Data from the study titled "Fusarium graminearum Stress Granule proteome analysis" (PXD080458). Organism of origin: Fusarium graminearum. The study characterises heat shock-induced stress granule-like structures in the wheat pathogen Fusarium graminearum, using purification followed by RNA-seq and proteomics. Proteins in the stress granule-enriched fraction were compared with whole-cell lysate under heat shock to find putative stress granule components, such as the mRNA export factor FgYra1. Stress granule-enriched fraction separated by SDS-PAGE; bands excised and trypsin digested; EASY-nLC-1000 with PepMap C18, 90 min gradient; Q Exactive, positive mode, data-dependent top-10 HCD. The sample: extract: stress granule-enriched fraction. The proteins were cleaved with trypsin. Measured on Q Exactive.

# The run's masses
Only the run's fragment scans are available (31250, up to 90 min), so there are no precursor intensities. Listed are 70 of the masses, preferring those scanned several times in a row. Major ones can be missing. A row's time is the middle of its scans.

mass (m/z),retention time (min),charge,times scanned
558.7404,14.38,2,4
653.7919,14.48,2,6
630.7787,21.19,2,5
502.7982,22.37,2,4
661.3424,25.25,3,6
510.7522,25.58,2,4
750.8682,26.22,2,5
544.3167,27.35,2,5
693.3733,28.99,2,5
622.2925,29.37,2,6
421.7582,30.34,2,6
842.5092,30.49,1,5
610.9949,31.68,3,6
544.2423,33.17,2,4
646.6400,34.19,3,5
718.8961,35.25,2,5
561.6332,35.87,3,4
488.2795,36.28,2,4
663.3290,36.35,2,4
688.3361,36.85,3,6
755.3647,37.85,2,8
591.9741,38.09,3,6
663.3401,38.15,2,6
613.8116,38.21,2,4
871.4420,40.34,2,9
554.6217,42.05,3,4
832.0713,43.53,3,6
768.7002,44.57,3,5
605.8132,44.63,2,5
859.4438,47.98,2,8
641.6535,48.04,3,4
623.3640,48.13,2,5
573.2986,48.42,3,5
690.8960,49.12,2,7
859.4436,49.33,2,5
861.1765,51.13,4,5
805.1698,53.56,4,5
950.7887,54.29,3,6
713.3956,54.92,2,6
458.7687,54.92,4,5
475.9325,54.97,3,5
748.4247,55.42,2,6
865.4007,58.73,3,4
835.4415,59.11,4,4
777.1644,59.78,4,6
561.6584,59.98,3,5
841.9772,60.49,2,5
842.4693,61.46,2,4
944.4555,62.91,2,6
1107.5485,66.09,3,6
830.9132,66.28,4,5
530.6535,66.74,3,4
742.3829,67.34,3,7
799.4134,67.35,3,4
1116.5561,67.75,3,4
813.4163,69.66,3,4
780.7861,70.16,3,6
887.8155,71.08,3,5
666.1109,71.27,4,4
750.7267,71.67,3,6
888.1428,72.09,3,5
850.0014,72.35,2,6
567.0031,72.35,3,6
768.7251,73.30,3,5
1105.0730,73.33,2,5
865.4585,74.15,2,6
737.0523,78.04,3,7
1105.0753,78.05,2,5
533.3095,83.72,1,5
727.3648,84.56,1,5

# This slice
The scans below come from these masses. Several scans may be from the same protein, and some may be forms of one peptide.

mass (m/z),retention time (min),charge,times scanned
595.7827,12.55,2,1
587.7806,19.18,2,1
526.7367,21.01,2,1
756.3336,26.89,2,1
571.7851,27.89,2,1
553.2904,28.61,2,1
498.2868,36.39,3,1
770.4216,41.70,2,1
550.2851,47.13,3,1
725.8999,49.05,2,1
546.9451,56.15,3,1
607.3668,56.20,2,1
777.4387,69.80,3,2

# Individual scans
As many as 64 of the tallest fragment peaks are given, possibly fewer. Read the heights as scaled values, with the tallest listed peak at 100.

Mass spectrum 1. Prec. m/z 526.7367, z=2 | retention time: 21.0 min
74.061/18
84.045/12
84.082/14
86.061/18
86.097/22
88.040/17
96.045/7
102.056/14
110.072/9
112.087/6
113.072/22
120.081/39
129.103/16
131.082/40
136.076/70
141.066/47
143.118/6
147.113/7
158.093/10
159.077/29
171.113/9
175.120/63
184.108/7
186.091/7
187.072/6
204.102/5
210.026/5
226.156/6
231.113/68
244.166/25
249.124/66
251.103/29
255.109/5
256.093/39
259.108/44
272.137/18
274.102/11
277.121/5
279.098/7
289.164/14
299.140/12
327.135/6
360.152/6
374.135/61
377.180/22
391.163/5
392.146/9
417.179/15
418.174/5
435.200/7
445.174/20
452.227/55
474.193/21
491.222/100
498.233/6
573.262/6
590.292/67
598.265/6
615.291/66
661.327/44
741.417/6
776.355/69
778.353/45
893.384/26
Fragment annotation:
84.045	Imm-E-H2O
88.040	Imm-D
102.056	a_1
112.087	Imm-R-NH3
120.081	Imm-F
143.118	int(AV-CO)
158.093	y_1-NH3
159.077	int(DA-CO)
171.113	int(AV)
175.120	y_1
187.072	int(DA)
249.124	a_2
259.108	b_2-H2O
272.137	y_2-H2O
277.121	b_2
360.152	y_3-NH3
374.135	b_3-H2O
377.180	y_3
392.146	b_3
445.174	b_4-H2O
474.193	y_4-NH3
491.222	y_4
573.262	y_5-NH3
590.292	y_5
661.327	y_6
776.355	y_7
Candidate: EFDAVNSDR
Reliability: 0.99

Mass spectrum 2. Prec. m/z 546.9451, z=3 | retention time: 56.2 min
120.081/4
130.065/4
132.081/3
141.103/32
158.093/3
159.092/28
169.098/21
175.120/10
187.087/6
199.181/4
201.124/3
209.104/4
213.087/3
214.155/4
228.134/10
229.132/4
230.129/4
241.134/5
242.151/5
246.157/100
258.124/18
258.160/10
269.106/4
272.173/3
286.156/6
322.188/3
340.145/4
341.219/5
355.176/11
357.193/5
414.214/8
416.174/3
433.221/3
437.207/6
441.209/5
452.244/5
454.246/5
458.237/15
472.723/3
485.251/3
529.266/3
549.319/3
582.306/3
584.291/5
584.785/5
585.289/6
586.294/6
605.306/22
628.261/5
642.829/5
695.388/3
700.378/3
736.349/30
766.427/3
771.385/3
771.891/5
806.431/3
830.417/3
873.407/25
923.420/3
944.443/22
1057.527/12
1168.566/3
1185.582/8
Fragment annotation:
120.081	Imm-F
141.103	a_2
158.093	y_1-NH3
159.092	Imm-W
169.098	b_2
175.120	y_1
209.104	int(AH)
213.087	int(PD)
214.155	int(QL-CO)
228.134	int(VQ)
229.132	y_2-NH3
230.129	int(AW-CO)
242.151	int(QL)
246.157	y_2
258.124	int(AW)
258.160	int(WV-CO)
269.106	int(HM)
286.156	int(WV)
322.188	int(LAH)
340.145	int(AHM)
341.219	int(VQL)
355.176	b_3
357.193	int(AWV)
414.214	int(WVQ)
416.174	int(HMF)
437.207	y_7 2+
441.209	y_4-NH3
452.244	b_8 2+
454.246	b_4
458.237	y_4
472.723	y_8 2+
485.251	int(AWVQ)
529.266	y_9 2+
582.306	b_5
584.291	y_10-H2O 2+
584.785	y_10-NH3 2+
585.289	y_10-NH3 2+ iso1
605.306	y_5
642.829	y_11 2+
695.388	b_6
736.349	y_6
766.427	b_7
771.385	y_13 2+
771.891	y_13 2+ iso1
873.407	y_7
944.443	y_8
1057.527	y_9
1168.566	y_10-NH3
1185.582	y_10
Candidate: PAWVQLAHMFPDAR
Reliability: 0.99

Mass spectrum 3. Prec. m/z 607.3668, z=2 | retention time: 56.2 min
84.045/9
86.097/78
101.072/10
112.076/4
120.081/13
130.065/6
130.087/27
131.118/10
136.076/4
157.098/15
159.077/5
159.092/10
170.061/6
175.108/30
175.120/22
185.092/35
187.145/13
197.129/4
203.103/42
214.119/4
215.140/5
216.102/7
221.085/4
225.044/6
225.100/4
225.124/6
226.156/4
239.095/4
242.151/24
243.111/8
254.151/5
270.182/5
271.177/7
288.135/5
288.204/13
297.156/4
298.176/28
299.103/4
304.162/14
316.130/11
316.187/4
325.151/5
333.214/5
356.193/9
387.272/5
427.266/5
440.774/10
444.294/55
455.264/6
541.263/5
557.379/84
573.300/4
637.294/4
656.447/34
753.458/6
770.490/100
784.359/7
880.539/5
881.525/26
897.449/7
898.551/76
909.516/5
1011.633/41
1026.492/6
Fragment annotation:
84.045	Imm-Q-NH3
86.097	Imm-L/I
101.072	Imm-Q
157.098	int(GV)
175.108	a_2
175.120	y_1
185.092	b_2-H2O
187.145	int(TL-CO)
197.129	int(TL-H2O)
203.103	b_2
214.119	int(NV)
215.140	int(TL)
242.151	int(LQ)
243.111	int(QN)
270.182	int(VLG)
271.177	y_2-NH3
288.204	y_2
298.176	b_3-H2O
316.187	b_3
356.193	int(LQN)
387.272	y_3
427.266	y_4-NH3
444.294	y_4
455.264	int(LQNV)
541.263	b_5-NH3
557.379	y_5
656.447	y_6
753.458	y_7-NH3
770.490	y_7
881.525	y_8-NH3
898.551	y_8
1011.633	y_9
Candidate: TTLQNVLGVLR
Reliability: 0.99
Probably mixed in: WEIFFADER, charge 2, m/z 606.79; its peaks: y_2 304.162, b_2 316.130, y_5 637.294, y_6 784.359, y_7 897.449, y_8 1026.492

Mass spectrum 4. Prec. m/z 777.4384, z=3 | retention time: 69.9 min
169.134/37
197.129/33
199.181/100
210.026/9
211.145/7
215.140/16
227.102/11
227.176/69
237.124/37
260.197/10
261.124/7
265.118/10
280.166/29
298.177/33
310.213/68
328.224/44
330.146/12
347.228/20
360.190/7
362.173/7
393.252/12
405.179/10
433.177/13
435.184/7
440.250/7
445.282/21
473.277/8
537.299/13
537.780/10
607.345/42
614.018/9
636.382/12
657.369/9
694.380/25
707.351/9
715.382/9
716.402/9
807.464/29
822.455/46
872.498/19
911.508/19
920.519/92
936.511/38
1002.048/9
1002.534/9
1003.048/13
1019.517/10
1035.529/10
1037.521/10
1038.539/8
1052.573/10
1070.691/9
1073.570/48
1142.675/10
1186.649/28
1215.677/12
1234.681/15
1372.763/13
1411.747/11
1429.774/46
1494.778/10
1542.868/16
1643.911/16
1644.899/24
Fragment annotation:
169.134	int(PV-CO)
197.129	int(PV)
199.181	a_2
215.140	int(LT)
227.176	b_2
237.124	int(TY-CO)
260.197	y_2
261.124	int(YP)
265.118	int(TY)
280.166	int(PVT-H2O)
298.177	int(PVT)
310.213	b_3-H2O
328.224	b_3
347.228	y_3
360.190	int(YPV)
362.173	int(TYP)
473.277	b_4-H2O
607.345	y_5
694.380	y_6
715.382	y_13 2+
807.464	y_7
822.455	y_15 2+
911.508	y_17-H2O 2+
920.519	y_17 2+
936.511	y_8
1002.048	y_18 2+
1052.573	y_19 2+
1073.570	y_9
1186.649	y_10
1372.763	y_12
1411.747	y_13-H2O
1429.774	y_13
1542.868	y_14
1643.911	y_15
Candidate: LLTYPVTIGSVLHELSPYSIK
Reliability: 0.99

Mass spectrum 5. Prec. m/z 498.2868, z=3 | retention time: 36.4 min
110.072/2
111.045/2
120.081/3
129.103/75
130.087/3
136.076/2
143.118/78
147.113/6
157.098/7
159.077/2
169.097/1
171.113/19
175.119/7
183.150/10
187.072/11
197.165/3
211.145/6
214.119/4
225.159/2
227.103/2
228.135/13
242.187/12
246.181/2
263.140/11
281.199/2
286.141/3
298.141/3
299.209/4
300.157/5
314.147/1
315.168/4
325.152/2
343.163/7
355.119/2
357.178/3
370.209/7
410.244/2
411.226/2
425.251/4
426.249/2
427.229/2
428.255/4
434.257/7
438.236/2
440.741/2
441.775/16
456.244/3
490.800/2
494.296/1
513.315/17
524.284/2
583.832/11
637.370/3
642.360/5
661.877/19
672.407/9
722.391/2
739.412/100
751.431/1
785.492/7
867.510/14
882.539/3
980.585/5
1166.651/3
Fragment annotation:
129.103	int(GV-CO)
143.118	a_2
157.098	int(GV)
159.077	int(GE-CO)
169.097	int(AP)
171.113	b_2
175.119	y_1
187.072	int(GE)
214.119	int(GVG)
227.103	int(PE)
228.135	b_3
242.187	int(LK)
286.141	int(VGE)
298.141	int(PEA)
300.157	int(GEL)
343.163	int(GVGE)
370.209	y_7 2+
425.251	y_4-NH3
428.255	int(GELK)
434.257	y_8 2+
490.800	y_9 2+
513.315	y_5
583.832	y_11 2+
642.360	y_6
661.877	y_13 2+
722.391	y_7-NH3
739.412	y_7
867.510	y_8
980.585	y_9
1166.651	y_11
Candidate: GIGVGELKPEAPAVR
Reliability: 0.99
Probably mixed in: LPLNQAIVK, charge 2, m/z 498.32; its peaks: y_1 147.113, b_2 211.145, y_2 246.181, b_6 637.370, y_6 672.407, y_7 785.492, y_8 882.539

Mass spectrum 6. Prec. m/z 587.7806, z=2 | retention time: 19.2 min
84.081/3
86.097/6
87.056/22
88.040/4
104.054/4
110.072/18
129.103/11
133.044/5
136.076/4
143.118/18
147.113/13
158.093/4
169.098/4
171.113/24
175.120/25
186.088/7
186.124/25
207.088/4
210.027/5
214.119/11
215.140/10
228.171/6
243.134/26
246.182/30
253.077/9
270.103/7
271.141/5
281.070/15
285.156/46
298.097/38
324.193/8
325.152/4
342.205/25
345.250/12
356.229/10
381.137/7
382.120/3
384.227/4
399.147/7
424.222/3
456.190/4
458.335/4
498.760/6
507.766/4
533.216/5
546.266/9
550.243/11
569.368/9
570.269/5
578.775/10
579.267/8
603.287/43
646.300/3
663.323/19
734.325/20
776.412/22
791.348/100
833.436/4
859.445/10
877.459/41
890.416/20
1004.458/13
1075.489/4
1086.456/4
Fragment annotation:
87.056	Imm-N
88.040	Imm-D
104.054	Imm-M
143.118	a_2
158.093	y_1-NH3
171.113	b_2
175.120	y_1
186.088	int(AN)
186.124	int(NV-CO)
214.119	int(NV)
271.141	int(NVG)
285.156	b_3
356.229	a_4
384.227	b_4
424.222	b_5-NH3
546.266	y_5
578.775	prec-H2O 2+
579.267	prec-NH3 2+
603.287	y_6
734.325	y_7
791.348	y_8
890.416	y_9
1004.458	y_10
1075.489	y_11
Candidate: VANVGMGGAQDR
Reliability: 0.90

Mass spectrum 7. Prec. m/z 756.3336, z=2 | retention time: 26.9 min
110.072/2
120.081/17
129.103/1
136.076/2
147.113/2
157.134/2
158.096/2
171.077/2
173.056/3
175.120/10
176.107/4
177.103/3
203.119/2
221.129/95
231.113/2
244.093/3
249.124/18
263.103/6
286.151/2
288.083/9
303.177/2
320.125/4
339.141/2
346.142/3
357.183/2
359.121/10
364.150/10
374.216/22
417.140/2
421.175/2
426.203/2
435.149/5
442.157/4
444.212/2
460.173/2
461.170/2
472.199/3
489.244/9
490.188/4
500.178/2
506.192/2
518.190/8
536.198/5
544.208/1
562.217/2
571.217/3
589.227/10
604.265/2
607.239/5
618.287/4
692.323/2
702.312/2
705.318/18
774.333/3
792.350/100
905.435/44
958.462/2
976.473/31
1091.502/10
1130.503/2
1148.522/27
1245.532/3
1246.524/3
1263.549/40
Fragment annotation:
120.081	Imm-F
158.096	y_1-NH3
173.056	int(DG)
175.120	y_1
221.129	a_2
231.113	b_2-H2O
244.093	int(GDA)
249.124	b_2
263.103	int(FD)
286.151	y_2-NH3
288.083	int(DGD)
303.177	y_2
320.125	int(FDG)
346.142	b_3-H2O
359.121	int(DGDA)
364.150	b_3
374.216	y_3
421.175	b_4
444.212	y_8-H2O 2+
489.244	y_4
518.190	b_5-H2O
536.198	b_5
589.227	b_6-H2O
607.239	b_6
618.287	y_5
702.312	b_7-H2O
705.318	y_6
774.333	y_7-H2O
792.350	y_7
905.435	y_8
958.462	y_9-H2O
976.473	y_9
1091.502	y_10
1130.503	y_11-H2O
1148.522	y_11
1245.532	y_12-H2O
1246.524	y_12-NH3
1263.549	y_12
Candidate: TFDGDAISSEDAQR
Reliability: 0.99

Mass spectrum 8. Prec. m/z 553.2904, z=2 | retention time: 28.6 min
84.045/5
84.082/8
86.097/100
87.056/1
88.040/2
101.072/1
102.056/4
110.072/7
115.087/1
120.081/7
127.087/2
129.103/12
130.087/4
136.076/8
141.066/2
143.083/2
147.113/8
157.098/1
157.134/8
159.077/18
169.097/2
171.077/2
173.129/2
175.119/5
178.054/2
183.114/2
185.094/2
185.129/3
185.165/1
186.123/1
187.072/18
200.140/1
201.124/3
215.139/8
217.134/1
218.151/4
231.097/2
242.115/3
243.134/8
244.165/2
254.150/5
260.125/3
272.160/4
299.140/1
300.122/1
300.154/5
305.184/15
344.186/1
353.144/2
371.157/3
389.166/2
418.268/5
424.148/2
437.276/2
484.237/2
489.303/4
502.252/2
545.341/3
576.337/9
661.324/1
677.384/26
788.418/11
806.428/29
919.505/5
Fragment annotation:
84.045	Imm-E-H2O
84.082	Imm-K-NH3
86.097	Imm-L/I
88.040	a_1
102.056	Imm-E
129.103	y_1-H2O
130.087	y_1-NH3
147.113	y_1
157.134	int(AI-CO)
159.077	a_2
185.129	int(AI)
187.072	b_2
200.140	y_2-H2O
201.124	y_2-NH3
215.139	int(IE-CO)
218.151	y_2
231.097	int(ET)
242.115	int(TSA-H2O)
243.134	int(IE)
260.125	int(TSA)
272.160	a_3
300.154	b_3
305.184	y_3
389.166	int(ETSA)
418.268	y_4
489.303	y_5
576.337	y_6
677.384	y_7
788.418	y_8-H2O
806.428	y_8
919.505	y_9
Candidate: DAIETSALSAK
Reliability: 0.99

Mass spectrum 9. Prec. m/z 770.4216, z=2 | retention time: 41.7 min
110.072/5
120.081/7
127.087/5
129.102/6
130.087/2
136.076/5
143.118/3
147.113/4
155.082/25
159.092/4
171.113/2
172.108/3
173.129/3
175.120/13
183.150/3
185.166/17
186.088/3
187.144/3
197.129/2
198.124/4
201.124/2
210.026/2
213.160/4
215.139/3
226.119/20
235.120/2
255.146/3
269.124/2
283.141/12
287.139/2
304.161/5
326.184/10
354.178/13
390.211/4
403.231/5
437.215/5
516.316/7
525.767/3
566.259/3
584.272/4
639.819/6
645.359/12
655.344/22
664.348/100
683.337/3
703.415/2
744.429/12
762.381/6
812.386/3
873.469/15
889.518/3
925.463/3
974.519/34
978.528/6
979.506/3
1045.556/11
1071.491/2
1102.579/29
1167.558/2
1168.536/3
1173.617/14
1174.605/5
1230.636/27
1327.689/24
Fragment annotation:
127.087	int(PG-CO)
155.082	int(PG)
175.120	y_1
185.166	a_2
186.088	int(GAG)
197.129	int(VP)
213.160	b_2
226.119	int(PGA)
283.141	int(PGAG)
287.139	y_2-NH3
304.161	y_2
354.178	int(PGAGA)
403.231	y_3
516.316	y_4
645.359	y_5
655.344	y_13-H2O 2+
664.348	y_13 2+
744.429	y_6
873.469	y_7
974.519	y_8
1045.556	y_9
1102.579	y_10
1173.617	y_11
1230.636	y_12
1327.689	y_13
Candidate: LVPGAGATEVELVER
Reliability: 0.99

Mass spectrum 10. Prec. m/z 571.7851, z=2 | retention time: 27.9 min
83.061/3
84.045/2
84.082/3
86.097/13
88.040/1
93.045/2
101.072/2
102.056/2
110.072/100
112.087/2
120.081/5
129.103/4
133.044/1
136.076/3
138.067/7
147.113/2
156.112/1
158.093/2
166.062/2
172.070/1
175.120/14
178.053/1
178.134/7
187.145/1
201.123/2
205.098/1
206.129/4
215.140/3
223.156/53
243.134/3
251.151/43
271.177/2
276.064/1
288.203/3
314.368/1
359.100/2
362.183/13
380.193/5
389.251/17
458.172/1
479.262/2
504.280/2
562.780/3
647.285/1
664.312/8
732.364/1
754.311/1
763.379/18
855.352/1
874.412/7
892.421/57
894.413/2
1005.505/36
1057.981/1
Fragment annotation:
84.045	Imm-E-H2O
86.097	Imm-L/I
88.040	Imm-D
102.056	Imm-E
110.072	Imm-H
112.087	Imm-R-NH3
133.044	Imm-C(cam)
158.093	y_1-NH3
175.120	y_1
187.145	int(TL-CO)
215.140	int(TL)
223.156	a_2
243.134	int(LE)
251.151	b_2
271.177	y_2-NH3
276.064	int(C[+57.0215]D)
288.203	y_2
362.183	b_3-H2O
380.193	b_3
389.251	y_3
479.262	b_4
504.280	y_4
562.780	prec-H2O 2+
647.285	y_5-NH3
664.312	y_5
754.311	b_6
763.379	y_6
874.412	y_7-H2O
892.421	y_7
1005.505	y_8
Candidate: HLEVC[+57.0215]DTLR
Reliability: 0.99

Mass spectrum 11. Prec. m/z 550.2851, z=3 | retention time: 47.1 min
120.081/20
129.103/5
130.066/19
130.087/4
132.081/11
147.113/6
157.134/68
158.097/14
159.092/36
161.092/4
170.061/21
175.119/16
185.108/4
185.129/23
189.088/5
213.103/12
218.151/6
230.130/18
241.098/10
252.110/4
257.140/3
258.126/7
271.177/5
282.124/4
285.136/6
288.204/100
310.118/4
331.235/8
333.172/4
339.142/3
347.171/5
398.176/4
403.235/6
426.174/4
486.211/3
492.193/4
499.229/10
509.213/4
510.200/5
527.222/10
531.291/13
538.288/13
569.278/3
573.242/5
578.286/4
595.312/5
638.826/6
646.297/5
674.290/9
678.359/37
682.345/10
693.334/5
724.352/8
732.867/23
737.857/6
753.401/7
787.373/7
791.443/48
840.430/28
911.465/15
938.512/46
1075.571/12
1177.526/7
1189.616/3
Fragment annotation:
120.081	Imm-F
157.134	a_2
161.092	int(TS-CO)
175.119	y_1
185.129	b_2
189.088	int(TS)
252.110	int(NH)
257.140	y_4-H2O 2+
271.177	y_2-NH3
285.136	int(HF)
288.204	y_2
339.142	int(SNH)
347.171	b_7-H2O 2+
403.235	y_3
426.174	int(SSNH)
486.211	int(SNHF)
531.291	y_4
538.288	y_8 2+
595.312	y_9 2+
638.826	y_10 2+
678.359	y_5
682.345	y_11 2+
693.334	b_7-H2O
724.352	y_12-NH3 2+
732.867	y_12 2+
791.443	y_6
938.512	y_7
1075.571	y_8
1189.616	y_9
Candidate: ALTSSNHFLFQDLR
Reliability: 0.99
Probably mixed in: WASGFSMLAK, charge 2, m/z 549.28; its peaks: y_1 147.113, y_2 218.151, b_2 258.126, y_3 331.235, y_7 753.401, y_8 840.430, y_9 911.465

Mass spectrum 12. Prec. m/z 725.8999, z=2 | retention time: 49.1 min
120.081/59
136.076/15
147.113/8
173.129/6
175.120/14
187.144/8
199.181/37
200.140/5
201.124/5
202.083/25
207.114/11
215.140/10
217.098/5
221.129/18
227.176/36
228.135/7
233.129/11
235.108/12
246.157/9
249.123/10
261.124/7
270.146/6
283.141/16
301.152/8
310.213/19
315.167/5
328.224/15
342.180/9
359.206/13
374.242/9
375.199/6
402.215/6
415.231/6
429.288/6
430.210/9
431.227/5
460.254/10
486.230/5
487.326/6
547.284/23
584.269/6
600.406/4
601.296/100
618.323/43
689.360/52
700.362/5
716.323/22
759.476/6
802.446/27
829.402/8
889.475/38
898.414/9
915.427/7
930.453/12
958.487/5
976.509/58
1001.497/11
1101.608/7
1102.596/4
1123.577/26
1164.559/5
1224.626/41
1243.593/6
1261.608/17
Fragment annotation:
120.081	Imm-F
173.129	int(SL-CO)
175.120	y_1
187.144	int(LT-CO)
199.181	a_2
201.124	int(SL)
207.114	int(FS-CO)
215.140	int(LT)
217.098	int(FS-H2O)
221.129	int(TF-CO)
227.176	b_2
235.108	int(FS)
249.123	int(TF)
310.213	b_3-H2O
328.224	b_3
342.180	y_3-NH3
359.206	y_3
460.254	y_4
547.284	y_5
601.296	y_6-NH3
618.323	y_6
689.360	y_7
802.446	y_8
889.475	y_9
976.509	y_10
1123.577	y_11
1224.626	y_12
Candidate: LLTFSSLAASTPSR
Reliability: 0.99
Probably mixed in: SNLGNPANFPYATIDPEEAR, charge 3, m/z 726.02; its peaks: b_2 202.083, y_2 246.157, b_3 315.167, y_3 375.199, b_5 486.230, y_6 716.323, y_7 829.402, y_8 930.453, y_9 1001.497, y_10 1164.559, y_11 1261.608

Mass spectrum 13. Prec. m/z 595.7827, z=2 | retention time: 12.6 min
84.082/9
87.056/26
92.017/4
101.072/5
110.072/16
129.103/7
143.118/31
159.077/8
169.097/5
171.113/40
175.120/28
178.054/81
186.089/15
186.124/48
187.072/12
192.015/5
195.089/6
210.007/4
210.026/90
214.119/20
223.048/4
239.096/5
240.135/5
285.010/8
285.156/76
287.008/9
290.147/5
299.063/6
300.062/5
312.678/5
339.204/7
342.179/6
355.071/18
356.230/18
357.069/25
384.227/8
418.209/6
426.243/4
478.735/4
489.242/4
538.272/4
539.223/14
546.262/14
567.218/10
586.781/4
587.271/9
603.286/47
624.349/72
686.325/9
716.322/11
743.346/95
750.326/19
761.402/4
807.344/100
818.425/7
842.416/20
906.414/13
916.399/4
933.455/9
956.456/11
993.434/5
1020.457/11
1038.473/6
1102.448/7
Relative to scan 6, this peptide measures about 16.00 Da heavier. Recurring here: scan 6's b_2, b_3, b_4, y_1, y_5 and y_6. Shifted by that mass: that scan's y_7 to 750.326, y_8 to 807.344, y_9 to 906.414, y_10 to 1020.457.
Fragment annotation:
87.056	Imm-N
101.072	Imm-Q
143.118	a_2
171.113	b_2
175.120	y_1
186.089	int(GGA)
285.156	b_3
290.147	y_2
342.179	int(ANVG)
356.230	a_4
384.227	b_4
418.209	y_3
489.242	y_4
546.262	y_5
586.781	prec-H2O 2+
587.271	prec-NH3 2+
603.286	y_6
686.325	y_7-CH4SO
743.346	y_8-CH4SO
750.326	y_7
807.344	y_8
842.416	y_9-CH4SO
906.414	y_9
956.456	y_10-CH4SO
1020.457	y_10
Candidate: VANVGM[+15.9949]GGAQDR
Reliability: 0.99

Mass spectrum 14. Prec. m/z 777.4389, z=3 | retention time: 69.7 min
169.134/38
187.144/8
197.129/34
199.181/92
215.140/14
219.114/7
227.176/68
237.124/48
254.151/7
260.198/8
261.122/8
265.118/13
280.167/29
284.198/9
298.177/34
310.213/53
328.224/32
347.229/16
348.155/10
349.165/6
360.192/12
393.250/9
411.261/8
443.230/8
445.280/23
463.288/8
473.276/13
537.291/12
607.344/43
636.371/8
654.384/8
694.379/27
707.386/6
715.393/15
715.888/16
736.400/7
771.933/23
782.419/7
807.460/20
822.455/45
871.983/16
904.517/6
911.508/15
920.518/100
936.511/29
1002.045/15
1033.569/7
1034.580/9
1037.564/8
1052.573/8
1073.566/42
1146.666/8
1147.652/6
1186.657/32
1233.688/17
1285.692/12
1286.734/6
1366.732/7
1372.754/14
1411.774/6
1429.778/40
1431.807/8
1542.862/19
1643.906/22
The same precursor as scan 4 and at about the same time. Recurring here: scan 4's y_13, y_13 2+, y_14, y_15, y_15 2+, y_17 2+, y_18 2+ and y_19 2+.
Fragment annotation:
169.134	int(PV-CO)
187.144	int(LT-CO)
197.129	int(PV)
199.181	a_2
215.140	int(LT)
227.176	b_2
237.124	int(TY-CO)
260.198	y_2
261.122	int(YP)
265.118	int(TY)
280.167	int(PVT-H2O)
298.177	int(PVT)
310.213	b_3-H2O
328.224	b_3
347.229	y_3
348.155	int(SPY)
360.192	int(YPV)
411.261	int(PVTI)
473.276	b_4-H2O
537.291	y_9 2+
607.344	y_5
694.379	y_6
715.393	y_13 2+
715.888	y_13 2+ iso1
771.933	y_14 2+
807.460	y_7
822.455	y_15 2+
871.983	y_16 2+
911.508	y_17-H2O 2+
920.518	y_17 2+
936.511	y_8
1002.045	y_18 2+
1052.573	y_19 2+
1073.566	y_9
1186.657	y_10
1372.754	y_12
1411.774	y_13-H2O
1429.778	y_13
1542.862	y_14
1643.906	y_15
Candidate: LLTYPVTIGSVLHELSPYSIK
Reliability: 0.99

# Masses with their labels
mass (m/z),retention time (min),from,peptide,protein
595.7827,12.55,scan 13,VANVGM[+15.9949]GGAQDR,Eukaryotic translation initiation factor 3 subunit M (A0A4U9FCH6)
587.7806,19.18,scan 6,VANVGMGGAQDR,Eukaryotic translation initiation factor 3 subunit M (A0A4U9FCH6)
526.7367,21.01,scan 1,EFDAVNSDR,Uncharacterized protein (A0A4E9DRN9)
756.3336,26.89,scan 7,TFDGDAISSEDAQR,Eukaryotic translation initiation factor 3 subunit M (A0A4U9FCH6)
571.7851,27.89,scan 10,HLEVC[+57.0215]DTLR,Uncharacterized protein (A0A4E9DRN9)
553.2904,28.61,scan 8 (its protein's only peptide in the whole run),DAIETSALSAK,Clathrin heavy chain (A0A2H3H3B1) (rests on one peptide)
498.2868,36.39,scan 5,GIGVGELKPEAPAVR,Uncharacterized protein (A0A4E9DRN9)
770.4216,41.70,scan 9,LVPGAGATEVELVER,Uncharacterized protein (A0A2H3FLP8)
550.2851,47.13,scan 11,ALTSSNHFLFQDLR,Eukaryotic translation initiation factor 3 subunit M (A0A4U9FCH6)
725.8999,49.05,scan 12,LLTFSSLAASTPSR,Eukaryotic translation initiation factor 3 subunit M (A0A4U9FCH6)
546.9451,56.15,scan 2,PAWVQLAHMFPDAR,Uncharacterized protein (A0A4E9DRN9)
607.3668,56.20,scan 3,TTLQNVLGVLR,Eukaryotic translation initiation factor 3 subunit M (A0A4U9FCH6)
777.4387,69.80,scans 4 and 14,LLTYPVTIGSVLHELSPYSIK,Uncharacterized protein (A0A4E9DRN9)

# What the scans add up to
- Scans 1, 2, 4, 5, 10 and 14: 5 peptides of Uncharacterized protein (FUG_LOCUS122121, A0A4E9DRN9, Gibberella zeae). These scans cover residues 176-184, 227-235, 243-263, 291-305 and 320-333 of its 505 residues.
- Scans 3, 6, 7, 11, 12 and 13: 5 peptides of Eukaryotic translation initiation factor 3 subunit M (FUG_LOCUS425951, A0A4U9FCH6, Gibberella zeae). These scans cover residues 201-214, 223-236, 293-306, 375-385 and 406-417 of its 446 residues.